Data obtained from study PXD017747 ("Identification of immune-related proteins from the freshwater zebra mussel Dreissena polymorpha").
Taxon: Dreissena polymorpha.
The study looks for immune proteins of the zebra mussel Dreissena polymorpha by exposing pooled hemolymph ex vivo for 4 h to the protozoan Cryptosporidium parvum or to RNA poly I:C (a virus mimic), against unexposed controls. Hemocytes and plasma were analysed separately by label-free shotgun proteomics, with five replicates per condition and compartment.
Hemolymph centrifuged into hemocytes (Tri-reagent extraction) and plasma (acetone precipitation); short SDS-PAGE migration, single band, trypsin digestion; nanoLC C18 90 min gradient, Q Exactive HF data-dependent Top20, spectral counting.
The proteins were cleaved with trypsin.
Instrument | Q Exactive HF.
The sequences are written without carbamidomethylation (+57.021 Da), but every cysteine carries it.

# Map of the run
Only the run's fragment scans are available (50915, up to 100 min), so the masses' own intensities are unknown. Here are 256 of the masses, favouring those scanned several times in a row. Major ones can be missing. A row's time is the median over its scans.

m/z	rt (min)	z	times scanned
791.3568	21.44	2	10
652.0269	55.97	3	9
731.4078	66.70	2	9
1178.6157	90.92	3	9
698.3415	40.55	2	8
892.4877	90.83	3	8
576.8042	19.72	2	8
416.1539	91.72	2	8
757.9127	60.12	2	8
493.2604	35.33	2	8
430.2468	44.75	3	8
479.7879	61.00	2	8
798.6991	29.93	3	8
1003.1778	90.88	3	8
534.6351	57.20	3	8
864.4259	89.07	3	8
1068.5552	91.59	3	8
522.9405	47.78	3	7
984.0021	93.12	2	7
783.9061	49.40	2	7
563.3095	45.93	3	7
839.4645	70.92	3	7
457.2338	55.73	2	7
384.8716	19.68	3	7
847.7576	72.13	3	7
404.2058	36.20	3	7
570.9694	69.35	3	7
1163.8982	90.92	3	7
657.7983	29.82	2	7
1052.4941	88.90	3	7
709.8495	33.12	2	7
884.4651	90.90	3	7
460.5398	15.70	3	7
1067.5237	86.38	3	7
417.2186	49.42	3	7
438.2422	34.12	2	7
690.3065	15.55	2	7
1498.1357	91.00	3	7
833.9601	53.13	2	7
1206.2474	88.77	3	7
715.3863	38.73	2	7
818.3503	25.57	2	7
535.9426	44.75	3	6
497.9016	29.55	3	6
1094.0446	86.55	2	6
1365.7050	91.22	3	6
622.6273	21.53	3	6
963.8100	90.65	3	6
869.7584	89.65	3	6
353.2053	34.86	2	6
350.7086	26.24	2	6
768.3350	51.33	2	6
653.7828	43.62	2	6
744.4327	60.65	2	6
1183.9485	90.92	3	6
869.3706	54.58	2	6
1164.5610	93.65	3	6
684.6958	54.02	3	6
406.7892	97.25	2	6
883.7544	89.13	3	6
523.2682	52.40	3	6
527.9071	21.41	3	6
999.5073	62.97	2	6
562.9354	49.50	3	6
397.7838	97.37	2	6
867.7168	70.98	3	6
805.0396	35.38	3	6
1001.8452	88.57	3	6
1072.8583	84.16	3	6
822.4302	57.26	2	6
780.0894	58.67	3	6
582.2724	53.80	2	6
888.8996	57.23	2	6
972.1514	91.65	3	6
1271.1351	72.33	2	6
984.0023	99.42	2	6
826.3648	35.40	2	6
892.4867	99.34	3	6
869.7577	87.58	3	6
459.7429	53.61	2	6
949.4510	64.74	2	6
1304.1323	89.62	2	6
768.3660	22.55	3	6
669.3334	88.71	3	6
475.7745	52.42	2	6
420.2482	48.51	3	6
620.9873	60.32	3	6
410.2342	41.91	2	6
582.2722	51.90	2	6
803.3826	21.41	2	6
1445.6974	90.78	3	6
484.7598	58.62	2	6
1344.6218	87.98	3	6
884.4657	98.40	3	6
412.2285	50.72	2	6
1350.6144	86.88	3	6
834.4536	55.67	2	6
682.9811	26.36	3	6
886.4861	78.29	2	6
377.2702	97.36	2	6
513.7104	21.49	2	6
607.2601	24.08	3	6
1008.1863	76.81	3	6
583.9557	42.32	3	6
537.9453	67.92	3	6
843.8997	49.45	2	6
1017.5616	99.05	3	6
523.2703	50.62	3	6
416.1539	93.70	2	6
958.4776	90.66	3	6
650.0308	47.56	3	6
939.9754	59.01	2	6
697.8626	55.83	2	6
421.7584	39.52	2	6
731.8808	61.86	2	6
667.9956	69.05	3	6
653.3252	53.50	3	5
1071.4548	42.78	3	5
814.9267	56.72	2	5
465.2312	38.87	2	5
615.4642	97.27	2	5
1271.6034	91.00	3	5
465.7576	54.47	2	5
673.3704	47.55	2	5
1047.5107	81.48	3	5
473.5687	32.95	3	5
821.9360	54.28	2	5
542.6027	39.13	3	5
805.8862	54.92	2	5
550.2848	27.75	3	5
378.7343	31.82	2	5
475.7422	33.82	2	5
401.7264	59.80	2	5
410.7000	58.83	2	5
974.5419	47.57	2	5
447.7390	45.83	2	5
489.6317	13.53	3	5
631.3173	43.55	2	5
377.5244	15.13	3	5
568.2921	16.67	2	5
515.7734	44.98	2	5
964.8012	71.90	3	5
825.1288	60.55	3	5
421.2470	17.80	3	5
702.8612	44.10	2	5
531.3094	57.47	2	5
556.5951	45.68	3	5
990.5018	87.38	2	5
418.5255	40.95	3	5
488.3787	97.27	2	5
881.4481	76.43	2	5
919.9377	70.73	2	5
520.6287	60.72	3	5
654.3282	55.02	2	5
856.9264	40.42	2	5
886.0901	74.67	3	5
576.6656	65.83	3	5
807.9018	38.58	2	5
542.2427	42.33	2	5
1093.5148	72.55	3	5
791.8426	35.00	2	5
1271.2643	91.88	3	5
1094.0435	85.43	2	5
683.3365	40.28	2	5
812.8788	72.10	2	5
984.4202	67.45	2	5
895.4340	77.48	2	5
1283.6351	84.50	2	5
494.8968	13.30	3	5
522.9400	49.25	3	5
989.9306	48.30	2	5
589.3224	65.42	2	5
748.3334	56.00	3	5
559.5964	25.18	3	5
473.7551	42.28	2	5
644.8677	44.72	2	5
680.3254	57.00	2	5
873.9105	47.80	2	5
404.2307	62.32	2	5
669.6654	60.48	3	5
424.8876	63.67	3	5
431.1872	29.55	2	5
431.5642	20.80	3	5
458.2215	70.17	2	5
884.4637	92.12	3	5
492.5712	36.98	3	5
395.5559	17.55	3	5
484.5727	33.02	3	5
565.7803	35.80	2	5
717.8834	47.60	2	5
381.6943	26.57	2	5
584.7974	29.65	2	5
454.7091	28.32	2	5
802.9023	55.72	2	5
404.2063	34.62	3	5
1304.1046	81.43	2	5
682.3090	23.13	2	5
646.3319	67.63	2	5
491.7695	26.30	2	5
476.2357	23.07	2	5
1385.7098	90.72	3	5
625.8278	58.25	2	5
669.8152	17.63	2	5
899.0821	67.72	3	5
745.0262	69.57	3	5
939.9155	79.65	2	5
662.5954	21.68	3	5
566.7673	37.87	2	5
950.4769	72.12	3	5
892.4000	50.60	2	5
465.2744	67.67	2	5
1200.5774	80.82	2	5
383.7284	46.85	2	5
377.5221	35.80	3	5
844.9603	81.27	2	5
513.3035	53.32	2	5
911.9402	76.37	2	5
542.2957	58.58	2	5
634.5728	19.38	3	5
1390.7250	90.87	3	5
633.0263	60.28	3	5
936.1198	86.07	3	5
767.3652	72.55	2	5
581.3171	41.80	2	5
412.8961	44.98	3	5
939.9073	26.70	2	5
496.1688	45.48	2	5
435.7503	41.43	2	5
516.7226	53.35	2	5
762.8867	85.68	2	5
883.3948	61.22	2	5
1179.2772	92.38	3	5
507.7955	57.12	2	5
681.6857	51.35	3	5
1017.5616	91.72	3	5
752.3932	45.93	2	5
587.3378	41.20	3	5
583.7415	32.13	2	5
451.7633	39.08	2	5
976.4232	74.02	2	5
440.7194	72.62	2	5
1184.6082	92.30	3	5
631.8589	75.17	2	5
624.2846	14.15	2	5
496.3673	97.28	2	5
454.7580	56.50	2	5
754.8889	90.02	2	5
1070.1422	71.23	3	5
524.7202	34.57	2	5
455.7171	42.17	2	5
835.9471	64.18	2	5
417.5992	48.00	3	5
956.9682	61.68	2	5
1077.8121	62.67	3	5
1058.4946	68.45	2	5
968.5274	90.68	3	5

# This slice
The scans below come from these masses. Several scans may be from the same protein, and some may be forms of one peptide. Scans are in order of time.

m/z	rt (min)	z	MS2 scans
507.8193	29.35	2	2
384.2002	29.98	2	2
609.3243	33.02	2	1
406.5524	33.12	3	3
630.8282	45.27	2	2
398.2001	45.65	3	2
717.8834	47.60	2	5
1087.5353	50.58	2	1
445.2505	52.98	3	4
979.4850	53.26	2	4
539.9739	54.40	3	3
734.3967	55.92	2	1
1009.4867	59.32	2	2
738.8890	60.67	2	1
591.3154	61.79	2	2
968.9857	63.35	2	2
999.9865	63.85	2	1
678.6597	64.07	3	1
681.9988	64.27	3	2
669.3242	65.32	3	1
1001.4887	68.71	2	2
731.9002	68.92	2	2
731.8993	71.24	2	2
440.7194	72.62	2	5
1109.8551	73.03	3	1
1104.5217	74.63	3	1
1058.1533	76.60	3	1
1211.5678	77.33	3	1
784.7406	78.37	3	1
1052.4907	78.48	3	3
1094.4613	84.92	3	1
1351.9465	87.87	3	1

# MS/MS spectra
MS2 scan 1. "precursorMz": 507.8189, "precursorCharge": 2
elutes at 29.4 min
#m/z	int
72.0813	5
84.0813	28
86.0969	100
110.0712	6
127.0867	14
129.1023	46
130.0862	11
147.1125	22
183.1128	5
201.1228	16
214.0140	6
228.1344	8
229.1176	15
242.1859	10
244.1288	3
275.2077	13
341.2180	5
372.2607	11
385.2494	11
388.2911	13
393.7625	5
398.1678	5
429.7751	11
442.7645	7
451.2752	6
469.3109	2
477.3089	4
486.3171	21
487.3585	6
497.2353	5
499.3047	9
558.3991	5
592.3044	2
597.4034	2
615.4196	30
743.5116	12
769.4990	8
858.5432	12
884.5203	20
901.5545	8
Ion assignments:
V immonium	72.0813
K-NH3 immonium	84.0813
L/I immonium	86.0969
y1-H2O	129.1023
y1-NH3	130.0862
y1	147.1125
a2	201.1228
int. GAV	228.1344
b2	229.1176
int. LK	242.1859
y2	275.2077
int. GAVL	341.2180
y7-NH3^2	385.2494
y3	388.2911
y7^2	393.7625
y8-NH3^2	442.7645
y8^2	451.2752
y4	487.3585
precursor-NH3^2	499.3047
y5	558.3991
y6	615.4196
y7-NH3	769.4990
y8-NH3	884.5203
y8	901.5545
Likeliest peptide: IDK[+43.0058]GAVLKK (confidence 0.65); [+43.0058]-IDKGAVLKK (confidence 0.25)
Same sequence; the site is what is uncertain.
Source protein: Jacalin-type lectin domain-containing protein (DPMN_032081, A0A9D4M163)

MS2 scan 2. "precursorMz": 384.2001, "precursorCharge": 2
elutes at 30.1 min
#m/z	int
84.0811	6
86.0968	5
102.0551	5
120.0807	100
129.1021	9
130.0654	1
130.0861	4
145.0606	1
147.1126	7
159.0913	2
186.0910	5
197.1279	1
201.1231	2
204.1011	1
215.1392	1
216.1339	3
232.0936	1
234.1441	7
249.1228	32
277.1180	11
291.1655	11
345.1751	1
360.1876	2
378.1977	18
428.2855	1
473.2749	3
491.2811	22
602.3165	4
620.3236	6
Ion assignments:
K-NH3 immonium	84.0811
L/I immonium	86.0968
E immonium	102.0551
F immonium	120.0807
y1-H2O	129.1021
y1-NH3	130.0861
int. SG	145.0606
y1	147.1126
int. LS	201.1231
y2-H2O	216.1339
int. SGS	232.0936
y2	234.1441
a2	249.1228
b2	277.1180
y3	291.1655
int. LSGS	345.1751
y4-H2O	360.1876
y4	378.1977
y5-H2O	473.2749
y5	491.2811
y6-H2O	602.3165
y6	620.3236
Likeliest peptide: FELSGSK (confidence 0.99)
Source protein: Jacalin-type lectin domain-containing protein (DPMN_032081, A0A9D4M163)

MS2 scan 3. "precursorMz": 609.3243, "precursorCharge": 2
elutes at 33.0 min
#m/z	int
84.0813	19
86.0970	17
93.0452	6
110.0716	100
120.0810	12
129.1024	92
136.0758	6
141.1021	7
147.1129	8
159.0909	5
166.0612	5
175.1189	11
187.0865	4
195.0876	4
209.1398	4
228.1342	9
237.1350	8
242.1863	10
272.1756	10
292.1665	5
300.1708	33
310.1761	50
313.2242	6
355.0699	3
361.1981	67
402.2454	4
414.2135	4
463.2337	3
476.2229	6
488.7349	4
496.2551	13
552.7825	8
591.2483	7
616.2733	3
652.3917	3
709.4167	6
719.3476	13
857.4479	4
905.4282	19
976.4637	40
Ion assignments:
K-NH3 immonium	84.0813
L/I immonium	86.0970
W immonium	159.0909
y1	175.1189
b2	242.1863
b3	313.2242
y2	361.1981
y3	476.2229
y7^2	488.7349
y8^2	552.7825
y4	591.2483
y5	719.3476
b7	857.4479
y6	905.4282
y7	976.4637
Likeliest peptide: IKAWKDDWR (confidence 0.99)
Source protein: Jacalin-type lectin domain-containing protein (DPMN_032081, A0A9D4M163)

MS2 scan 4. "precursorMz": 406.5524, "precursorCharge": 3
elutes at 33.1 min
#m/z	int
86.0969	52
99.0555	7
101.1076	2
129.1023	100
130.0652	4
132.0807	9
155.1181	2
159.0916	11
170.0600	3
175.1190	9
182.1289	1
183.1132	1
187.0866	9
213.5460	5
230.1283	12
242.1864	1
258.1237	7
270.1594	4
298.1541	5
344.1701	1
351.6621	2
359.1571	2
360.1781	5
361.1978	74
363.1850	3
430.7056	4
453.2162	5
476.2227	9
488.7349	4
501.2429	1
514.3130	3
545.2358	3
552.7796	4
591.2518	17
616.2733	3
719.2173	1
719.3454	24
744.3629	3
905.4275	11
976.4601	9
The same neutral mass as scan 3, in a different charge state and at about the same time. The peaks in common include that scan's y2, y3, y4, y5, y6, y7, y7^2 and y8^2.
Ion assignments:
L/I immonium	86.0969
K immonium	101.1076
W immonium	159.0916
y1	175.1190
int. AW-CO	230.1283
b2	242.1864
int. AW	258.1237
y2-NH3	344.1701
y5-NH3^2	351.6621
int. KDD	359.1571
y5^2	360.1781
y2	361.1978
y6^2	453.2162
y3	476.2227
y7^2	488.7349
int. AWKD	501.2429
int. KAWK	514.3130
int. WKDD	545.2358
y8^2	552.7796
y4	591.2518
y5	719.3454
y6	905.4275
y7	976.4601
Likeliest peptide: IKAWKDDWR (confidence 0.99)
Source protein: Jacalin-type lectin domain-containing protein (DPMN_032081, A0A9D4M163)

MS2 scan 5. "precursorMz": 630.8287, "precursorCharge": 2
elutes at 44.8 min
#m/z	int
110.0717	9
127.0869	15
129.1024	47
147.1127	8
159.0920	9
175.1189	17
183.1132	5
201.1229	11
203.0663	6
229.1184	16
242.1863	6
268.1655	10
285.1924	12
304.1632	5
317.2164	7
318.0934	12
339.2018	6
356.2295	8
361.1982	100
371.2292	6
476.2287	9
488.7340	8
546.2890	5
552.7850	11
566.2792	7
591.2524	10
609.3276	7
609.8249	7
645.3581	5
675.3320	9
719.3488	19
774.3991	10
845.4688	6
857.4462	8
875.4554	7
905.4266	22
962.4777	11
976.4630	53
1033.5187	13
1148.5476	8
Ion assignments:
a1	129.1024
W immonium	159.0920
y1	175.1189
b2-NH3	268.1655
b2	285.1924
b3-NH3	339.2018
b3	356.2295
y2	361.1982
y3	476.2287
y7^2	488.7340
y8^2	552.7850
y4	591.2524
y5	719.3488
y6	905.4266
y7	976.4630
Likeliest peptide: [+43.0058]-IKAWKDDWR (confidence 0.45); IK[+43.0058]AWKDDWR (confidence 0.35); another sequence or form (confidence 0.20)
Same sequence; the site is what is uncertain.
Source protein: Jacalin-type lectin domain-containing protein (DPMN_032081, A0A9D4M163)

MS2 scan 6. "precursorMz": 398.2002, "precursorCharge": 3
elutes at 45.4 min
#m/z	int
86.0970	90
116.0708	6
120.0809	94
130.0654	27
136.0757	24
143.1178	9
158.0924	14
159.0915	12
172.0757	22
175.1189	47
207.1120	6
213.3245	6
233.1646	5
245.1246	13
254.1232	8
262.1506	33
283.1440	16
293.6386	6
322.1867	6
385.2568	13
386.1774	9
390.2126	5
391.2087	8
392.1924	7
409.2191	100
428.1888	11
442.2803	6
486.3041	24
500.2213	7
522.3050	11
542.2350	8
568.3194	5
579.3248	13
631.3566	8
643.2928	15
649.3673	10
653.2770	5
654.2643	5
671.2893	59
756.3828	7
Ion assignments:
L/I immonium	86.0970
F immonium	120.0809
y1-NH3	158.0924
W immonium	159.0915
y1	175.1189
y2-NH3	245.1246
y2	262.1506
y3-H2O	391.2087
precursor-H2O^3	392.1924
y3	409.2191
b3	428.1888
y4	522.3050
y5	579.3248
a5	643.2928
b5-H2O	653.2770
b5-NH3	654.2643
b5	671.2893
Likeliest peptide: [+42.0106]-NRDWGIFSR (confidence 0.75); another sequence or form (confidence 0.25)
Source protein: Jacalin-type lectin domain-containing protein (DPMN_032081, A0A9D4M163), if the peptide is right

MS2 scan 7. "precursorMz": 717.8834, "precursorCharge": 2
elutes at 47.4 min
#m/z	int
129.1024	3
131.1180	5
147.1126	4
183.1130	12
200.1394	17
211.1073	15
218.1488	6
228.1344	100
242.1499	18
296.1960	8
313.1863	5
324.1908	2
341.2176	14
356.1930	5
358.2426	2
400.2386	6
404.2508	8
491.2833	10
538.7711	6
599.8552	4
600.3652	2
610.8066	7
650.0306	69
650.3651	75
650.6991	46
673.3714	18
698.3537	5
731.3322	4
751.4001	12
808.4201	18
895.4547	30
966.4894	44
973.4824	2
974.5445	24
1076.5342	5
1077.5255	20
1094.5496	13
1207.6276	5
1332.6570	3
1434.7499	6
Ion assignments:
y1-H2O	129.1024
y1	147.1126
a2	200.1394
b2-NH3	211.1073
y2	218.1488
b2	228.1344
int. IQ	242.1499
int. IQA	313.1863
b3-NH3	324.1908
b3	341.2176
int. NIQ	356.1930
y4	404.2508
y5	491.2833
y11-H2O^2	538.7711
y7	751.4001
y8	808.4201
y9	895.4547
y10	966.4894
y11-H2O	1076.5342
y11-NH3	1077.5255
y11	1094.5496
y12	1207.6276
precursor	1434.7499
Likeliest peptide: LNIQASGPYSSVAK (confidence 0.99)
Source protein: Jacalin-type lectin domain-containing protein (DPMN_032081, A0A9D4M163)

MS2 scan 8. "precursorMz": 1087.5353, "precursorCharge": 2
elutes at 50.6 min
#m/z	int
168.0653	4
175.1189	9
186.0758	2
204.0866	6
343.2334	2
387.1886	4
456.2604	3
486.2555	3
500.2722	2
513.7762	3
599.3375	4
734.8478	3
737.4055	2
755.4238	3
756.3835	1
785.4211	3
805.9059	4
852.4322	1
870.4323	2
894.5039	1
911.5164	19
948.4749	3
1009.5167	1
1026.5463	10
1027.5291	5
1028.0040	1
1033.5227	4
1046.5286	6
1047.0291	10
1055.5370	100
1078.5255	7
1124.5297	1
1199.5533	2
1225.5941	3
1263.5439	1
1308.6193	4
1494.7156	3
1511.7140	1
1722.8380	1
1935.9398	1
Ion assignments:
y1	175.1189
int. TGVE	387.1886
b5	500.2722
y9^2	513.7762
b6	599.3375
b7	785.4211
y8	911.5164
y9-NH3	1009.5167
y9	1026.5463
precursor-CH4SO^2	1055.5370
precursor-H2O^2	1078.5255
b11-CH4SO	1199.5533
y11-NH3	1225.5941
b16-CH4SO	1722.8380
Likeliest peptide: ITGVEVWM[+15.9949]TDDSSHLVGRR (confidence 0.90)
Source protein: Jacalin-type lectin domain-containing protein (DPMN_032081, A0A9D4M163)

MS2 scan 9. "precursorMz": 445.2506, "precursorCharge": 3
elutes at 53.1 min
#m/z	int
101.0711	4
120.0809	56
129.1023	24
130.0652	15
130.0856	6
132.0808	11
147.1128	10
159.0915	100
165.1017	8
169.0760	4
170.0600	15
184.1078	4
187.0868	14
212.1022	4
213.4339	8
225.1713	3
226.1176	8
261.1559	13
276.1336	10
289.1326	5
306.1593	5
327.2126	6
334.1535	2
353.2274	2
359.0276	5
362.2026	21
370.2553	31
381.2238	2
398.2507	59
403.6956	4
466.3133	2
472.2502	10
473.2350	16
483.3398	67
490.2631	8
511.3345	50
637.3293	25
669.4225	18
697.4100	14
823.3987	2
Ion assignments:
Q immonium	101.0711
F immonium	120.0809
y1-H2O	129.1023
y1-NH3	130.0856
y1	147.1128
W immonium	159.0915
y2	261.1559
int. FQ	276.1336
int. WF-CO	306.1593
b3	327.2126
int. WF	334.1535
y3	362.2026
a4	370.2553
b4-NH3	381.2238
b4	398.2507
y6-NH3^2	403.6956
y4-H2O	472.2502
y4-NH3	473.2350
a5	483.3398
y4	490.2631
b5	511.3345
y5	637.3293
a6	669.4225
b6	697.4100
Likeliest peptide: RLGAIWFQTNK (confidence 0.99)
Source protein: Jacalin-type lectin domain-containing protein (DPMN_032081, A0A9D4M163)

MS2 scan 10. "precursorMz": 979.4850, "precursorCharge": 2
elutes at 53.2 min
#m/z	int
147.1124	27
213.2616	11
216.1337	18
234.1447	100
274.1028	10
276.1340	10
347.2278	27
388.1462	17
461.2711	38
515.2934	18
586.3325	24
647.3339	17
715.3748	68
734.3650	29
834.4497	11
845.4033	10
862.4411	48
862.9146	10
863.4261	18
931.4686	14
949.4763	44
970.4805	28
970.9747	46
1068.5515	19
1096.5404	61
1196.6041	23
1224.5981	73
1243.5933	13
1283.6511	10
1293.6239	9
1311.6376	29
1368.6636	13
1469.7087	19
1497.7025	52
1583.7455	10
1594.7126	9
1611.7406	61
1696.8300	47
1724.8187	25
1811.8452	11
Ion assignments:
y1	147.1124
y2-H2O	216.1337
y2	234.1447
int. SGE	274.1028
int. FQ	276.1340
y3	347.2278
int. SGEN	388.1462
y4	461.2711
b5	515.2934
b6	586.3325
y6	647.3339
b7	715.3748
y7	734.3650
a8	834.4497
b8	862.4411
b16^2	862.9146
b9-H2O	931.4686
b9	949.4763
precursor-H2O^2	970.4805
precursor-NH3^2	970.9747
a10	1068.5515
b10	1096.5404
a11	1196.6041
b11	1224.5981
y11	1243.5933
b12-H2O	1293.6239
b12	1311.6376
b13	1368.6636
a14	1469.7087
b14	1497.7025
a15	1583.7455
b15-NH3	1594.7126
b15	1611.7406
a16	1696.8300
b16	1724.8187
b17	1811.8452
Likeliest peptide: RTGSLAEFSFQSGENISK (confidence 0.99)
Source protein: Jacalin-type lectin domain-containing protein (DPMN_032081, A0A9D4M163)

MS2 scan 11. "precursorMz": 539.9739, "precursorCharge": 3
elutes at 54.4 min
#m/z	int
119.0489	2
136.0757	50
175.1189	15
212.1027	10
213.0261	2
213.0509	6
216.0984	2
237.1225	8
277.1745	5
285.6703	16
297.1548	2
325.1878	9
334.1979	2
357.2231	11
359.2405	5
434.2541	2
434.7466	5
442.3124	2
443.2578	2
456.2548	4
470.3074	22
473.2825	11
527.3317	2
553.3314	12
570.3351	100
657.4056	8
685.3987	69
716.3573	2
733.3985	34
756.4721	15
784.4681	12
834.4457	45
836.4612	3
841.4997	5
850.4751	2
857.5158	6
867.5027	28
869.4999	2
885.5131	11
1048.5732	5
Ion assignments:
Y immonium	136.0757
y1	175.1189
int. PN	212.1027
int. TN	216.0984
b5-H2O^2	277.1745
y5^2	285.6703
int. PNL	325.1878
b6-H2O^2	334.1979
b3	357.2231
y3	359.2405
b8-H2O^2	434.2541
b8-NH3^2	434.7466
a4	442.3124
b8^2	443.2578
y4-NH3	456.2548
b4	470.3074
y4	473.2825
y5	570.3351
a6	657.4056
b6	685.3987
y6	733.3985
a7	756.4721
b7	784.4681
y7	834.4457
a8	857.5158
b8-H2O	867.5027
b8	885.5131
b9	1048.5732
Likeliest peptide: RSILTNVTYPNLAR (confidence 0.99)
Source protein: Jacalin-type lectin domain-containing protein (DPMN_032081, A0A9D4M163)

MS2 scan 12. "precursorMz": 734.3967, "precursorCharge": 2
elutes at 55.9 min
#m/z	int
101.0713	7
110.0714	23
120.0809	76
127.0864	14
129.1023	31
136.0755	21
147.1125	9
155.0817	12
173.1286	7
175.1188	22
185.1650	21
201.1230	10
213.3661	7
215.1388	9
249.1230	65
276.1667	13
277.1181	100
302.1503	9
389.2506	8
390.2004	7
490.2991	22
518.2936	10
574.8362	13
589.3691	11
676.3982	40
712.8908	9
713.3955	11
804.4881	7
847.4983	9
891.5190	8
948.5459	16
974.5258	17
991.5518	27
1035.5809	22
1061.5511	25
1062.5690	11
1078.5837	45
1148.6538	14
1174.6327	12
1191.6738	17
Against scan 2, the neutral mass is about 700.39 Da heavier. Recurring here: that scan's b2. Shifted by that mass: that scan's y1 to 847.4983 (y7 here), y3 to 991.5518 (y9 here), y4 to 1078.5837 (y10 here), y5 to 1191.6738 (y11 here).
Ion assignments:
F immonium	120.0809
int. LS-CO	173.1286
y1	175.1188
int. LS	201.1230
int. TI	215.1388
a2	249.1230
y2	276.1667
b2	277.1181
y3	389.2506
b3	390.2004
y4	490.2991
y5	589.3691
y6	676.3982
y7	847.4983
y9-NH3	974.5258
y9	991.5518
y10-NH3	1061.5511
y10	1078.5837
y11	1191.6738
Likeliest peptide: FELSGSK[+43.0058]SVTITR (confidence 0.85); another sequence or form (confidence 0.15)
Source protein: Jacalin-type lectin domain-containing protein (DPMN_032081, A0A9D4M163)

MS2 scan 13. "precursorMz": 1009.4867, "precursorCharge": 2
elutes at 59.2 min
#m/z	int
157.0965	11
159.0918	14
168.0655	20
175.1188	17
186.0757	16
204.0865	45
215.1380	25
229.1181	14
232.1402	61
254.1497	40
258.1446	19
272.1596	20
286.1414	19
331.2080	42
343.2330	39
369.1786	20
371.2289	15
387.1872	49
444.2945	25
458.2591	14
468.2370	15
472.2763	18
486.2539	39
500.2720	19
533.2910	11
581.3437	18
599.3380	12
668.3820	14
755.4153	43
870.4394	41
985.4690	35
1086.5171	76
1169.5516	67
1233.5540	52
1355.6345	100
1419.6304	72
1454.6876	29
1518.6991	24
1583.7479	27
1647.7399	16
Relative to scan 8, the neutral mass is about 156.10 Da lighter. Recurring here: scan 8's b5, b6 and y1. Shifted by that mass: scan 8's y8 to 755.4153 (y7 here), y9 to 870.4394 (y8 here).
Ion assignments:
int. GV	157.0965
W immonium	159.0918
y1	175.1188
b2	215.1380
int. VE	229.1181
y2	232.1402
b3-H2O	254.1497
int. TGV	258.1446
b3	272.1596
int. GVE	286.1414
y3	331.2080
a4	343.2330
b4	371.2289
int. TGVE	387.1872
y4	444.2945
a5	472.2763
b5	500.2720
b6	599.3380
y6	668.3820
y7	755.4153
y8	870.4394
y9	985.4690
y10	1086.5171
y11-CH4SO	1169.5516
y11	1233.5540
y12-CH4SO	1355.6345
y12	1419.6304
y13	1518.6991
y14-CH4SO	1583.7479
y14	1647.7399
Likeliest peptide: ITGVEVWM[+15.9949]TDDSSHLVGR (confidence 0.99)
Source protein: Jacalin-type lectin domain-containing protein (DPMN_032081, A0A9D4M163)

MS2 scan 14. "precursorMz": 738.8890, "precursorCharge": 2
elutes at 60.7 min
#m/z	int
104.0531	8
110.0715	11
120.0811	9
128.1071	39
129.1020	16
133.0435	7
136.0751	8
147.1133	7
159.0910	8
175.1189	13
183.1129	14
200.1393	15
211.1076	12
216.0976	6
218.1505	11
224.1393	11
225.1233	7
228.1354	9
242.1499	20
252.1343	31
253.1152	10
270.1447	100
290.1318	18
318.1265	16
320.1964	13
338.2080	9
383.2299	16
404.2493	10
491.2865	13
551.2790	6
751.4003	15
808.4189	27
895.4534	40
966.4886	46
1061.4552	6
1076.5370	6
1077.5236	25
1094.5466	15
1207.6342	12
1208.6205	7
Relative to scan 7, the neutral mass is about 42.01 Da heavier. Shared peaks include that scan's y4, y5, y7, y8, y9, y10, y11 and y12. Shifted by that mass: that scan's b2 to 270.1447, b3 to 383.2299.
Ion assignments:
a1	128.1071
y1-H2O	129.1020
Y immonium	136.0751
y1	147.1133
y2-H2O	200.1393
int. ASG	216.0976
y2	218.1505
int. NI	228.1354
a2	242.1499
b2-H2O	252.1343
b2-NH3	253.1152
b2	270.1447
b3	383.2299
y4	404.2493
y5	491.2865
y7	751.4003
y8	808.4189
y9	895.4534
y10	966.4886
y11-H2O	1076.5370
y11-NH3	1077.5236
y11	1094.5466
y12	1207.6342
Likeliest peptide: [+42.0106]-LNIQASGPYSSVAK (confidence 0.70); another sequence or form (confidence 0.30)
Source protein: Jacalin-type lectin domain-containing protein (DPMN_032081, A0A9D4M163), if the peptide is right

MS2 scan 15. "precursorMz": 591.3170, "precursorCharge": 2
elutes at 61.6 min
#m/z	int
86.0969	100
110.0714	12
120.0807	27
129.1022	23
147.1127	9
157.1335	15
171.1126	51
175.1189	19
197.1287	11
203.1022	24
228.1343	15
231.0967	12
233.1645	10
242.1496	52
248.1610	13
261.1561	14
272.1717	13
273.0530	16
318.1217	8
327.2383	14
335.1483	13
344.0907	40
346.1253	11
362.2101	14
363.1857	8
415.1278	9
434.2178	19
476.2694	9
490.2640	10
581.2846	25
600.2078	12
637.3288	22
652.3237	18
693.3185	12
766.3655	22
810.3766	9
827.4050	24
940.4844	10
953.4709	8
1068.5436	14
Relative to scan 9, this peptide measures about 152.11 Da lighter. Recurring here: that scan's y1, y2, y4 and y5.
Ion assignments:
L/I immonium	86.0969
F immonium	120.0807
y1-H2O	129.1022
y1	147.1127
b2	171.1126
b3	242.1496
y2	261.1561
y4	490.2640
y5	637.3288
y6-NH3	810.3766
y6	827.4050
y7	940.4844
y9	1068.5436
Likeliest peptide: LGAIW[+3.9949]FQTNK (confidence 0.90)
Source protein: Jacalin-type lectin domain-containing protein (DPMN_032081, A0A9D4M163)

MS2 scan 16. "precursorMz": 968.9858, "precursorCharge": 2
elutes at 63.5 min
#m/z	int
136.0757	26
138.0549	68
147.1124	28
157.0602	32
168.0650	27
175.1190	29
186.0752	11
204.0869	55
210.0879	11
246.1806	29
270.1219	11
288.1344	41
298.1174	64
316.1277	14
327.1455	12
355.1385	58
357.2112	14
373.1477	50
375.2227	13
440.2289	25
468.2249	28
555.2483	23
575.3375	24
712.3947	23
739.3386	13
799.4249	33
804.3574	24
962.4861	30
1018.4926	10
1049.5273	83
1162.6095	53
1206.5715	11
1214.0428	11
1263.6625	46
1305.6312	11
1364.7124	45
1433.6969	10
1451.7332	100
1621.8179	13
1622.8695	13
Ion assignments:
Y immonium	136.0757
y1	147.1124
y2	246.1806
a2	288.1344
b2-H2O	298.1174
b2	316.1277
b3-H2O	355.1385
y3-H2O	357.2112
b3	373.1477
y3	375.2227
b4-H2O	468.2249
b5-H2O	555.2483
y5	575.3375
y6	712.3947
y7	799.4249
y8	962.4861
y9	1049.5273
y10	1162.6095
y11	1263.6625
y12	1364.7124
y13	1451.7332
y15	1621.8179
Likeliest peptide: EWGLSTTLSYSHTVEVK (confidence 0.99)
Source protein: Jacalin-type lectin domain-containing protein (DPMN_032081, A0A9D4M163)

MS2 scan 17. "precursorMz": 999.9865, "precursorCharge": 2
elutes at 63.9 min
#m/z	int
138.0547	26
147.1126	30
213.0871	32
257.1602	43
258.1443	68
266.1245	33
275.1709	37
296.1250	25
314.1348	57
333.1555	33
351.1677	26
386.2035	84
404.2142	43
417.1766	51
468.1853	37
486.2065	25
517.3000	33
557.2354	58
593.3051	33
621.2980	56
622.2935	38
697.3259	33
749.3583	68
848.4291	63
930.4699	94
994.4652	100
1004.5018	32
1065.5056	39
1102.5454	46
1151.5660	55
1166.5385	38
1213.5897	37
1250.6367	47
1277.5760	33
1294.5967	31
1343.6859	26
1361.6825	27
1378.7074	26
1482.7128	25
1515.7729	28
Ion assignments:
y1	147.1126
b2	213.0871
y2-H2O	257.1602
y2-NH3	258.1443
int. HQ	266.1245
y2	275.1709
b3-H2O	296.1250
b3	314.1348
y3-H2O	386.2035
y3	404.2142
y4	517.3000
a6	593.3051
b6	621.2980
b13-H2O^2	697.3259
b7	749.3583
b8	848.4291
y9	1004.5018
b10-NH3	1065.5056
y10	1151.5660
y11	1250.6367
y12-NH3	1361.6825
y12	1378.7074
b14	1482.7128
y13	1515.7729
Likeliest peptide: PDTVAHQVFSNNTAIEQK (confidence 0.90)
Source protein: Jacalin-type lectin domain-containing protein (DPMN_032081, A0A9D4M163)

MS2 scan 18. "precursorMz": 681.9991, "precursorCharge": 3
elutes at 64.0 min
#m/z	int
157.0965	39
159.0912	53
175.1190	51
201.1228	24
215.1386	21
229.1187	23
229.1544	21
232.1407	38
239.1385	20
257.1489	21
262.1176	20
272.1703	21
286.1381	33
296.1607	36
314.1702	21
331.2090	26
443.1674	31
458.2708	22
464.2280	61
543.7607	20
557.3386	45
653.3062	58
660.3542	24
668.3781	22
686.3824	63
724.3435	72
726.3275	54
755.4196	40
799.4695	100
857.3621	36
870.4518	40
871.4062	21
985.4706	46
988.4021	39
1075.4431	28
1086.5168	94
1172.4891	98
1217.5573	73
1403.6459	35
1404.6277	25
Compared with scan 13, the neutral mass is about 26.02 Da heavier. The peaks in common include that scan's y1, y2, y3, y6, y7, y8, y9 and y10.
Ion assignments:
int. GV	157.0965
W immonium	159.0912
y1	175.1190
int. VE-CO	201.1228
int. VE	229.1187
a2	229.1544
y2	232.1407
b2-H2O	239.1385
b2	257.1489
int. GVE	286.1381
b3-H2O	296.1607
b3	314.1702
y3	331.2090
y10^2	543.7607
y6	668.3781
y7	755.4196
y8	870.4518
y9	985.4706
y10	1086.5168
y11	1217.5573
y12	1403.6459
Likeliest peptide: [+42.0106]-ITGVEVWMTDDSSHLVGR (confidence 0.85); another sequence or form (confidence 0.15)
Source protein: Jacalin-type lectin domain-containing protein (DPMN_032081, A0A9D4M163)

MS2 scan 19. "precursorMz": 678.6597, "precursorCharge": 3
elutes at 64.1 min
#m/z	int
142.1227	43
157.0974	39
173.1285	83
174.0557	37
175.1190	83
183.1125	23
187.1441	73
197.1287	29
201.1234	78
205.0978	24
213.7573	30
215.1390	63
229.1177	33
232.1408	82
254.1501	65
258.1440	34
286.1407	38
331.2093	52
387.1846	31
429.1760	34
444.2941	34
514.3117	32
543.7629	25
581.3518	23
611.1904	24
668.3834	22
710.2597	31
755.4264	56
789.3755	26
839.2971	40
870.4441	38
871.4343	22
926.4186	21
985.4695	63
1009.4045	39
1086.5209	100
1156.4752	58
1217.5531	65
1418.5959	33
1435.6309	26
Relative to scan 18, this peptide measures about 10.02 Da lighter. The peaks in common include scan 18's y2, y3, y6, y8, y9, y10, y10^2 and y11.
Ion assignments:
int. GV	157.0974
y1	175.1190
a2	187.1441
b2-H2O	197.1287
int. VE-CO	201.1234
b2	215.1390
int. VE	229.1177
y2	232.1408
b3-H2O	254.1501
int. TGV	258.1440
int. GVE	286.1407
y3	331.2093
y4	444.2941
y10^2	543.7629
y5	581.3518
y6	668.3834
y8	870.4441
y9	985.4695
y10	1086.5209
y11	1217.5531
y12-NH3	1418.5959
y12	1435.6309
Likeliest peptide: ITGVEVW[+31.9898]MTDDSSHLVGR (confidence 0.90)
Source protein: Jacalin-type lectin domain-containing protein (DPMN_032081, A0A9D4M163)

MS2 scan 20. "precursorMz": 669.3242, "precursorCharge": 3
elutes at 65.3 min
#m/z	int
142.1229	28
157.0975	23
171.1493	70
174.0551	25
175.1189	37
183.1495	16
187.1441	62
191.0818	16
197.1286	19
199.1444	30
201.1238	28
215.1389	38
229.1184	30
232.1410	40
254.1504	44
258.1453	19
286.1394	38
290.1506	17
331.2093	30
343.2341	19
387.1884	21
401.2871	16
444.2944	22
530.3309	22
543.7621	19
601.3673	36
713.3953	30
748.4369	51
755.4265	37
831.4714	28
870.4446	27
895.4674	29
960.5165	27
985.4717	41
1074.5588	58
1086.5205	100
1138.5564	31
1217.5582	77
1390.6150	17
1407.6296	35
Relative to scan 13, this peptide measures about 12.01 Da lighter. The peaks in common include scan 13's b2, y1, y2, y3, y4, y8, y9 and y10. Moved by the same mass: that scan's y12 to 1407.6296.
Ion assignments:
int. GV	157.0975
y1	175.1189
a2	187.1441
b2-H2O	197.1286
int. VE-CO	201.1238
b2	215.1389
int. VE	229.1184
y2	232.1410
b3-H2O	254.1504
int. TGV	258.1453
int. GVE	286.1394
int. VW[+3.9949]	290.1506
y3	331.2093
int. TGVE	387.1884
y4	444.2944
y10^2	543.7621
y8	870.4446
y9	985.4717
y10	1086.5205
y11	1217.5582
y12-NH3	1390.6150
y12	1407.6296
Likeliest peptide: ITGVEVW[+3.9949]MTDDSSHLVGR (confidence 0.90)
Source protein: Jacalin-type lectin domain-containing protein (DPMN_032081, A0A9D4M163)

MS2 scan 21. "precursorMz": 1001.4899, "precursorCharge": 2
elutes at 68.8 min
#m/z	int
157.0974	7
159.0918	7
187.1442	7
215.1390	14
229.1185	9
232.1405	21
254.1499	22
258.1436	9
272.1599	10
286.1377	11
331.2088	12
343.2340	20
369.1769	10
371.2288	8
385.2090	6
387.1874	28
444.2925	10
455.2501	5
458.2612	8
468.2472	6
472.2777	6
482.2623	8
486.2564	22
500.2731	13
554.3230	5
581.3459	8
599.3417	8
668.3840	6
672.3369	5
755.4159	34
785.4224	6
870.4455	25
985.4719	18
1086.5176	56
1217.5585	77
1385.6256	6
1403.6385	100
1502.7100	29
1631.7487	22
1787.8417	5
Compared with scan 20, the neutral mass is about 3.99 Da lighter. Recurring here: that scan's b2, y2, y3, y4, y8, y9, y10 and y11. Shifted by that mass: scan 20's y12 to 1403.6385.
Ion assignments:
int. GV	157.0974
W immonium	159.0918
a2	187.1442
b2	215.1390
int. VE	229.1185
y2	232.1405
b3-H2O	254.1499
int. TGV	258.1436
b3	272.1599
int. GVE	286.1377
y3	331.2088
a4	343.2340
b4	371.2288
int. GVEV	385.2090
int. TGVE	387.1874
y4	444.2925
a5	472.2777
b5-H2O	482.2623
b5	500.2731
y5	581.3459
b6	599.3417
y6	668.3840
y7	755.4159
b7	785.4224
y8	870.4455
y9	985.4719
y10	1086.5176
y11	1217.5585
y12-H2O	1385.6256
y12	1403.6385
y13	1502.7100
y14	1631.7487
y16	1787.8417
Likeliest peptide: ITGVEVWMTDDSSHLVGR (confidence 0.99)
Source protein: Jacalin-type lectin domain-containing protein (DPMN_032081, A0A9D4M163)

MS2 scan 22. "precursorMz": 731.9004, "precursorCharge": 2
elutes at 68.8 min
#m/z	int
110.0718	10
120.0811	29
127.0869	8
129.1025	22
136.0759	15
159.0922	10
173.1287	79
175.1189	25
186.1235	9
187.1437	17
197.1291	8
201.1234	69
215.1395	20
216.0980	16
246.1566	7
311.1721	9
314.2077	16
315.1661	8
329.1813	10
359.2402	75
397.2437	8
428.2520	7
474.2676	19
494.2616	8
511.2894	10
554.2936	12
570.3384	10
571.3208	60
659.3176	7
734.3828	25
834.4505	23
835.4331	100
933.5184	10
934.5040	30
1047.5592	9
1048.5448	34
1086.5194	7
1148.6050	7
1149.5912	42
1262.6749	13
Ion assignments:
Y immonium	136.0759
a2	173.1287
y1	175.1189
int. LT-CO	187.1437
int. LT-H2O	197.1291
b2	201.1234
int. LT	215.1395
int. TN	216.0980
y2	246.1566
int. LTN-H2O	311.1721
b3	314.2077
int. TNV	315.1661
int. LTN	329.1813
y3	359.2402
b4-H2O	397.2437
int. LTNV	428.2520
y4	474.2676
b5-H2O	511.2894
y5-NH3	554.2936
y5	571.3208
y6	734.3828
y7	835.4331
y8	934.5040
y9	1048.5448
y10	1149.5912
y11	1262.6749
Likeliest peptide: SILTNVTYPN[+0.9840]LAR (confidence 0.98)
Source protein: Jacalin-type lectin domain-containing protein (DPMN_032081, A0A9D4M163)

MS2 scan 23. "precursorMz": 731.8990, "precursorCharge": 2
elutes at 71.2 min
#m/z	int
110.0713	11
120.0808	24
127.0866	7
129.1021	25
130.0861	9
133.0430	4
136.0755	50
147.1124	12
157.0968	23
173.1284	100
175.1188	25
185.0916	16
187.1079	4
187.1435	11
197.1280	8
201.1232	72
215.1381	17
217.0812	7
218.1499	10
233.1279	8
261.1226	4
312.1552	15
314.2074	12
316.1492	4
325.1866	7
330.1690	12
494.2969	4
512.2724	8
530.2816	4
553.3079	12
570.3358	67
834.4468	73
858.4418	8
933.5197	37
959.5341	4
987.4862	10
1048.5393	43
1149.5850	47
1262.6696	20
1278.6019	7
The same precursor as scan 22, but 2 min later. A modification may sit on another residue here, which would move the fragments between the two sites. The peaks in common include that scan's b2, b3, y1, y9, y10 and y11.
Ion assignments:
Y immonium	136.0755
a2	173.1284
y1	175.1188
int. LT-CO	187.1435
int. LT-H2O	197.1280
b2	201.1232
int. LT	215.1381
int. TN[+0.9840]	217.0812
int. YP-CO	233.1279
int. YP	261.1226
b3	314.2074
int. TN[+0.9840]V	316.1492
int. PNL	325.1866
b5-H2O	512.2724
b5	530.2816
y5-NH3	553.3079
y5	570.3358
y7	834.4468
y8	933.5197
y9	1048.5393
y10	1149.5850
y11	1262.6696
Likeliest peptide: SILTN[+0.9840]VTYPNLAR (confidence 0.99)
Source protein: Jacalin-type lectin domain-containing protein (DPMN_032081, A0A9D4M163)

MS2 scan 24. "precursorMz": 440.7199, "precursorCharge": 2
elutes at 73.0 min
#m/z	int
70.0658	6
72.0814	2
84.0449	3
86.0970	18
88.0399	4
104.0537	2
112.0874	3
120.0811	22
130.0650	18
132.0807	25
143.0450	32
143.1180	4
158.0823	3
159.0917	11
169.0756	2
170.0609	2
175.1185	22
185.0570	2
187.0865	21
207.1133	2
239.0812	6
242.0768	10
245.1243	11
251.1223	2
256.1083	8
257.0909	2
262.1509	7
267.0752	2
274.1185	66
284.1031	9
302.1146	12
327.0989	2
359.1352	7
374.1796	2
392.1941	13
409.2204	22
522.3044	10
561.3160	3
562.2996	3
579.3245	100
Ion assignments:
L/I immonium	86.0970
a1	88.0399
R-NH3 immonium	112.0874
F immonium	120.0811
W immonium	159.0917
y1	175.1185
y2-NH3	245.1243
y2	262.1509
a2	274.1185
b2-H2O	284.1031
b2	302.1146
b3	359.1352
y3-NH3	392.1941
y3	409.2204
y4	522.3044
y5-H2O	561.3160
y5-NH3	562.2996
y5	579.3245
Likeliest peptide: DWGIFSR (confidence 0.99)
Source protein: Jacalin-type lectin domain-containing protein (DPMN_032081, A0A9D4M163)

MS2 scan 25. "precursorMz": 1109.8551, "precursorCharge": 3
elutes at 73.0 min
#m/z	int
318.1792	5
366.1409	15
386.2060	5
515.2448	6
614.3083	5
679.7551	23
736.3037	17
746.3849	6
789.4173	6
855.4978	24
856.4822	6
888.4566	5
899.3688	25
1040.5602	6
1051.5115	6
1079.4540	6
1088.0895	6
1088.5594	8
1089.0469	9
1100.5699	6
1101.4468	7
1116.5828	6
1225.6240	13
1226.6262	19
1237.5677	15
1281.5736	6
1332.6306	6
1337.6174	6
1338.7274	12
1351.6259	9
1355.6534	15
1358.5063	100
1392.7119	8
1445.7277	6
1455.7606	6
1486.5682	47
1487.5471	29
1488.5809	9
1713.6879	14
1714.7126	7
Ion assignments:
y3	318.1792
b8	888.4566
y9	1040.5602
b9	1051.5115
y11	1226.6262
b11	1237.5677
b12	1351.6259
y12	1355.6534
Likeliest peptide: RILGEATM[+15.9949]YADNIDTEYEADMELHLVNGK (confidence 0.90)
Source protein: Jacalin-type lectin domain-containing protein (DPMN_032081, A0A9D4M163)
Probable co-eluting peptide: TANVEVKIPDSALFQGGIGAPCSDYGGECSAR, charge 3, m/z 1109.52; its peaks: b5 515.2448, b6 614.3083, y7 736.3037, y8 899.3688, b13 1338.7274, y12 1358.5063, y14 1486.5682, y17 1713.6879

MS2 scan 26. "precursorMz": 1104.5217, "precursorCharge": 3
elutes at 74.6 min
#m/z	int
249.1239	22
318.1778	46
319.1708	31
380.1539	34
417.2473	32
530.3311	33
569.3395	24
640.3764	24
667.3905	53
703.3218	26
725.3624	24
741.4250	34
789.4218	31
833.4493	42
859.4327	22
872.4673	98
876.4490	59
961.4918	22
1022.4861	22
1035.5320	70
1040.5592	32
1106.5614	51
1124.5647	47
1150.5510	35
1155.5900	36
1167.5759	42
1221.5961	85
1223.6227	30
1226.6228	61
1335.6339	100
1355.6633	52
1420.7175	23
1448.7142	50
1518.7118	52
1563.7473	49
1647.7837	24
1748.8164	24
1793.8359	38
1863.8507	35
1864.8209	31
Against scan 25, this peptide measures about 16.00 Da lighter. Shared peaks include scan 25's y3, y9, y11 and y12. Shifted by that mass: scan 25's b8 to 872.4673, b9 to 1035.5320, b12 to 1335.6339.
Ion assignments:
y3	318.1778
y4	417.2473
y5	530.3311
b5	569.3395
b6	640.3764
y6	667.3905
b7	741.4250
b8	872.4673
b9	1035.5320
y9	1040.5592
b10	1106.5614
y10	1155.5900
b11	1221.5961
y11	1226.6228
b12	1335.6339
y12	1355.6633
b13	1448.7142
y13	1518.7118
b14	1563.7473
y14	1647.7837
y15	1748.8164
b16	1793.8359
y16	1863.8507
Likeliest peptide: RILGEATMYADNIDTEYEADMELHLVNGK (confidence 0.99)
Source protein: Jacalin-type lectin domain-containing protein (DPMN_032081, A0A9D4M163)

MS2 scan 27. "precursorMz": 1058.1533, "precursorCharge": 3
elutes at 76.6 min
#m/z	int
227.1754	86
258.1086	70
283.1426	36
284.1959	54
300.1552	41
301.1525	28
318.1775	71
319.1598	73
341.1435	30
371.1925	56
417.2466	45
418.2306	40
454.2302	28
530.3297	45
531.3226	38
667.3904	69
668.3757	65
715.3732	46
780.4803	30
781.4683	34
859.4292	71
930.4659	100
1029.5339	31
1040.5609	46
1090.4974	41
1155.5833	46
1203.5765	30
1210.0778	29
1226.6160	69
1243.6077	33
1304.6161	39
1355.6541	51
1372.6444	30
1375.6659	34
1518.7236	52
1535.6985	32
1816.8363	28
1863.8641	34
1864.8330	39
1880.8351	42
Ion assignments:
b2	227.1754
int. GEA	258.1086
b3	284.1959
int. LGE	300.1552
y3-NH3	301.1525
y3	318.1775
int. LGEA	371.1925
y4	417.2466
y5	530.3297
y6	667.3904
y7	780.4803
y9	1040.5609
y10	1155.5833
y11	1226.6160
y12	1355.6541
y13	1518.7236
y16	1863.8641
Likeliest peptide: ILGEATM[+15.9949]YADNIDTEYEADMELHLVNGK as its M+1 isotope (confidence 0.60); ILGEATM[+15.9949]YADN[+0.9840]IDTEYEADMELHLVNGK (confidence 0.20); another sequence or form (confidence 0.20)
Either deamidation, or the instrument picked a heavier isotope.
Source protein: Jacalin-type lectin domain-containing protein (DPMN_032081, A0A9D4M163), if the peptide is right

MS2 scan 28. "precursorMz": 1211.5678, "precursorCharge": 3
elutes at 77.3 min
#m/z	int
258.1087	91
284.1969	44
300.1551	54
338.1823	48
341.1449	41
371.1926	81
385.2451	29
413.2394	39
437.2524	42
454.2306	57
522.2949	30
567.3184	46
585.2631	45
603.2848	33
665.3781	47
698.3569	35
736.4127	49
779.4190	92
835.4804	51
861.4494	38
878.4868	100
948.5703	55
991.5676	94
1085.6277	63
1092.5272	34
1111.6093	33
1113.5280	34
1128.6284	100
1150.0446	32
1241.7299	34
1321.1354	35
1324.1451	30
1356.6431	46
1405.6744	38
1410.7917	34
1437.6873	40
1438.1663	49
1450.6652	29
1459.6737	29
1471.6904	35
Ion assignments:
int. GEA	258.1087
b3	284.1969
int. LGE	300.1551
y2	338.1823
int. LGEA	371.1926
a4	385.2451
b4	413.2394
y3	437.2524
b6-H2O	567.3184
y5	665.3781
b7-H2O	698.3569
y6	779.4190
y7-NH3	861.4494
y7	878.4868
y8	991.5676
y9-NH3	1111.6093
y18^2	1113.5280
y9	1128.6284
y24-NH3^2	1450.6652
Likeliest peptide: ILGEATMYADNIDTEYEADM[+15.9949]ELHLVNGK[+43.0058]VYR (confidence 0.40); another sequence or form (confidence 0.60)
Source protein: Jacalin-type lectin domain-containing protein (DPMN_032081, A0A9D4M163), if the peptide is right

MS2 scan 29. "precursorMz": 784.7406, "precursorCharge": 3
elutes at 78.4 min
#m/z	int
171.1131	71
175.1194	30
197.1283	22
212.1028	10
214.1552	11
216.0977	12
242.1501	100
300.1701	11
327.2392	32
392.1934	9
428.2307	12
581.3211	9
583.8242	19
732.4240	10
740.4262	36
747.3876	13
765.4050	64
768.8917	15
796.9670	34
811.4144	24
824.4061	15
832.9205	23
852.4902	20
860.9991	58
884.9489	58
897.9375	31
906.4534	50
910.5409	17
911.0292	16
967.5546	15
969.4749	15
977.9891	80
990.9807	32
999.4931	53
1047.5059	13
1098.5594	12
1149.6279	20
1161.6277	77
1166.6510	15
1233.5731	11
Ion assignments:
b2	171.1131
y1	175.1194
a3	214.1552
int. TN	216.0977
b3	242.1501
int. IW	300.1701
y3-NH3	392.1934
int. GAIW	428.2307
y6	765.4050
y12^2	768.8917
y13-NH3^2	824.4061
y13^2	832.9205
y14-NH3^2	897.9375
y14^2	906.4534
y15-NH3^2	990.9807
y15^2	999.4931
Likeliest peptide: LGAIWFQTNK[+43.0058]NRDWGIFSR (confidence 0.30); another sequence or form (confidence 0.70)
Source protein: Jacalin-type lectin domain-containing protein (DPMN_032081, A0A9D4M163), if the peptide is right

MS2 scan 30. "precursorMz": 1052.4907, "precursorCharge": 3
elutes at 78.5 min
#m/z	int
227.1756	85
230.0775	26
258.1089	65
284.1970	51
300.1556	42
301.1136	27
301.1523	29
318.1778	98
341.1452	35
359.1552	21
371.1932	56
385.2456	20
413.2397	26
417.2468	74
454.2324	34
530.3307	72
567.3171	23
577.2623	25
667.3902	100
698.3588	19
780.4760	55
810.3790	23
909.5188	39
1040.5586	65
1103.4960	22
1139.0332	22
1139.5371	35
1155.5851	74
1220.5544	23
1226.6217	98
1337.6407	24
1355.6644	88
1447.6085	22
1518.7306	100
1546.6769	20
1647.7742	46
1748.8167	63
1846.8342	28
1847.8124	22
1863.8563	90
Against scan 26, the neutral mass is about 156.09 Da lighter. The peaks in common include scan 26's y9, y10, y11, y12, y13, y14, y15 and y16. Moved by the same mass: that scan's b5 to 413.2397 (b4 here).
Ion assignments:
b2	227.1756
int. DN	230.0775
int. GEA	258.1089
b3	284.1970
int. LGE	300.1556
int. ADN	301.1136
y3-NH3	301.1523
y3	318.1778
int. GEAT	359.1552
int. LGEA	371.1932
a4	385.2456
b4	413.2397
y4	417.2468
y5	530.3307
b6-H2O	567.3171
y6	667.3902
b7-H2O	698.3588
y7	780.4760
y8	909.5188
y9	1040.5586
y19^2	1103.4960
y20^2	1139.0332
y20^2 iso1	1139.5371
y10	1155.5851
y21^2	1220.5544
y11	1226.6217
y12	1355.6644
y13	1518.7306
y14	1647.7742
y15	1748.8167
y16-NH3	1846.8342
y16	1863.8563
Likeliest peptide: ILGEATMYADNIDTEYEADMELHLVNGK (confidence 0.99)
Source protein: Jacalin-type lectin domain-containing protein (DPMN_032081, A0A9D4M163)

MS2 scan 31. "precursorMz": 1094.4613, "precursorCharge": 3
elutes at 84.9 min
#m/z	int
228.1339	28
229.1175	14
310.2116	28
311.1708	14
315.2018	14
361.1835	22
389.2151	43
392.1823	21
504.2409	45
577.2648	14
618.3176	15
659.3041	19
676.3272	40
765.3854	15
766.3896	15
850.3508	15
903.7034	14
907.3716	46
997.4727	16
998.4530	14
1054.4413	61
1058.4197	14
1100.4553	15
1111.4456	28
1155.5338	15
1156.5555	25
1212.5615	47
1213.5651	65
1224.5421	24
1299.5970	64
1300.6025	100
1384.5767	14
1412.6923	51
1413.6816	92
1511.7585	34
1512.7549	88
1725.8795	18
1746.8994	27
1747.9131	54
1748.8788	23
Ion assignments:
b2	228.1339
b3-H2O	311.1708
y3	389.2151
y4	504.2409
y8	850.3508
y9	907.3716
y10	1054.4413
y21^2	1111.4456
y12	1224.5421
y13	1384.5767
Likeliest peptide: NLTEDGPFWPEVGSGICCGIFGSSGDDVDR plus a potassium ion in place of a proton (+37.956 Da), site not determined (confidence 0.40); another sequence or form (confidence 0.60)
Source protein: Jacalin-type lectin domain-containing protein (DPMN_032081, A0A9D4M163), if the peptide is right

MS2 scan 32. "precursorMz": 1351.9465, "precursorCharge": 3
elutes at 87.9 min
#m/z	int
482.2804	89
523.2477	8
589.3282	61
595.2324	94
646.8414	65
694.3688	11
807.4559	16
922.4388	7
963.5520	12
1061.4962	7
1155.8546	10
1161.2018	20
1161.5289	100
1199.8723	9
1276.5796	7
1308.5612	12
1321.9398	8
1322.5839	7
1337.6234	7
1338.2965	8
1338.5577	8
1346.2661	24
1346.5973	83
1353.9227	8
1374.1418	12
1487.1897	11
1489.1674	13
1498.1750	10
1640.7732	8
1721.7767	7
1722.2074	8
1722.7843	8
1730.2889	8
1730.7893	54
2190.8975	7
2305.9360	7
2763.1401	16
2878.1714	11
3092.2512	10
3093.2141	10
Ion assignments:
y8^2	482.2804
y10^2	589.3282
b5	595.2324
y11^2	646.8414
y6	694.3688
y7	807.4559
y8	963.5520
precursor-NH3^3	1346.2661
precursor-NH3^3 iso1	1346.5973
b16	1721.7767
b16 iso1	1722.7843
y32^2	1730.2889
Likeliest peptide: NLTEDGPFWPEVGSGICCGIFGSSGDDVDRLGFAMLR plus a sodium ion in place of a proton (+21.982 Da), site not determined (confidence 0.40); another sequence or form (confidence 0.60)
Source protein: Jacalin-type lectin domain-containing protein (DPMN_032081, A0A9D4M163), if the peptide is right

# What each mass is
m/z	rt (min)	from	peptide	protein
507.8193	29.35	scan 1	IDK[+43.0058]GAVLKK (site uncertain)	Jacalin-type lectin domain-containing protein (A0A9D4M163)
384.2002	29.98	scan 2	FELSGSK	Jacalin-type lectin domain-containing protein (A0A9D4M163)
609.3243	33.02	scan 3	IKAWKDDWR	Jacalin-type lectin domain-containing protein (A0A9D4M163)
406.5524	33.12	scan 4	IKAWKDDWR	Jacalin-type lectin domain-containing protein (A0A9D4M163)
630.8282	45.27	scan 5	[+43.0058]-IKAWKDDWR (site uncertain)	Jacalin-type lectin domain-containing protein (A0A9D4M163)
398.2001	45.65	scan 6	[+42.0106]-NRDWGIFSR (uncertain)	Jacalin-type lectin domain-containing protein (A0A9D4M163), if the peptide is right
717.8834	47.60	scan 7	LNIQASGPYSSVAK	Jacalin-type lectin domain-containing protein (A0A9D4M163)
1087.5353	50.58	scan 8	ITGVEVWM[+15.9949]TDDSSHLVGRR	Jacalin-type lectin domain-containing protein (A0A9D4M163)
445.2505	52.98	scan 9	RLGAIWFQTNK	Jacalin-type lectin domain-containing protein (A0A9D4M163)
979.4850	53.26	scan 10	RTGSLAEFSFQSGENISK	Jacalin-type lectin domain-containing protein (A0A9D4M163)
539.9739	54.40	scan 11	RSILTNVTYPNLAR	Jacalin-type lectin domain-containing protein (A0A9D4M163)
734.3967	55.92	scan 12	FELSGSK[+43.0058]SVTITR	Jacalin-type lectin domain-containing protein (A0A9D4M163)
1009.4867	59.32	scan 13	ITGVEVWM[+15.9949]TDDSSHLVGR	Jacalin-type lectin domain-containing protein (A0A9D4M163)
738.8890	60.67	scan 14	[+42.0106]-LNIQASGPYSSVAK (uncertain)	Jacalin-type lectin domain-containing protein (A0A9D4M163), if the peptide is right
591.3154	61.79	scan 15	LGAIW[+3.9949]FQTNK	Jacalin-type lectin domain-containing protein (A0A9D4M163)
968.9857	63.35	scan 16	EWGLSTTLSYSHTVEVK	Jacalin-type lectin domain-containing protein (A0A9D4M163)
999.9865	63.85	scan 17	PDTVAHQVFSNNTAIEQK	Jacalin-type lectin domain-containing protein (A0A9D4M163)
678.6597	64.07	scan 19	ITGVEVW[+31.9898]MTDDSSHLVGR	Jacalin-type lectin domain-containing protein (A0A9D4M163)
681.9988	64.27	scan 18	[+42.0106]-ITGVEVWMTDDSSHLVGR	Jacalin-type lectin domain-containing protein (A0A9D4M163)
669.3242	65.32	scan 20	ITGVEVW[+3.9949]MTDDSSHLVGR	Jacalin-type lectin domain-containing protein (A0A9D4M163)
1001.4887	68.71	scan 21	ITGVEVWMTDDSSHLVGR	Jacalin-type lectin domain-containing protein (A0A9D4M163)
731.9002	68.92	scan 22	SILTNVTYPN[+0.9840]LAR	Jacalin-type lectin domain-containing protein (A0A9D4M163)
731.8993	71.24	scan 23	SILTN[+0.9840]VTYPNLAR	Jacalin-type lectin domain-containing protein (A0A9D4M163)
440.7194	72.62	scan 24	DWGIFSR	Jacalin-type lectin domain-containing protein (A0A9D4M163)
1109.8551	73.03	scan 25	RILGEATM[+15.9949]YADNIDTEYEADMELHLVNGK	Jacalin-type lectin domain-containing protein (A0A9D4M163)
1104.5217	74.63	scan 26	RILGEATMYADNIDTEYEADMELHLVNGK	Jacalin-type lectin domain-containing protein (A0A9D4M163)
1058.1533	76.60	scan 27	ILGEATM[+15.9949]YADNIDTEYEADMELHLVNGK as its M+1 isotope (uncertain)	Jacalin-type lectin domain-containing protein (A0A9D4M163), if the peptide is right
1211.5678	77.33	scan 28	ILGEATMYADNIDTEYEADM[+15.9949]ELHLVNGK[+43.0058]VYR (only a guess)	Jacalin-type lectin domain-containing protein (A0A9D4M163), if the peptide is right
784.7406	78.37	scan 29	LGAIWFQTNK[+43.0058]NRDWGIFSR (only a guess)	Jacalin-type lectin domain-containing protein (A0A9D4M163), if the peptide is right
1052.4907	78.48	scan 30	ILGEATMYADNIDTEYEADMELHLVNGK	Jacalin-type lectin domain-containing protein (A0A9D4M163)
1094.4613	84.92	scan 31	NLTEDGPFWPEVGSGICCGIFGSSGDDVDR + a potassium ion in place of a proton (+37.956 Da) (site open) (only a guess)	Jacalin-type lectin domain-containing protein (A0A9D4M163), if the peptide is right
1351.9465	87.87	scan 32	NLTEDGPFWPEVGSGICCGIFGSSGDDVDRLGFAMLR with a sodium ion in place of a proton (+21.982 Da); the site is not settled (only a guess)	Jacalin-type lectin domain-containing protein (A0A9D4M163), if the peptide is right

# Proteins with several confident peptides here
- Scans 1, 2, 3, 4, 5, 7, 8, 9, 10, 11, 12, 13, 15, 16, 17, 18, 19, 20, 21, 22, 23, 24, 25, 26 and 30: 17 peptides of Jacalin-type lectin domain-containing protein (DPMN_032081, A0A9D4M163). These scans cover residues 63-130, 133-143, 146-152, 193-206, 213-260 and 306-334 of its 365 residues. Scans 6, 14, 27, 28, 29, 31 and 32 may belong here too.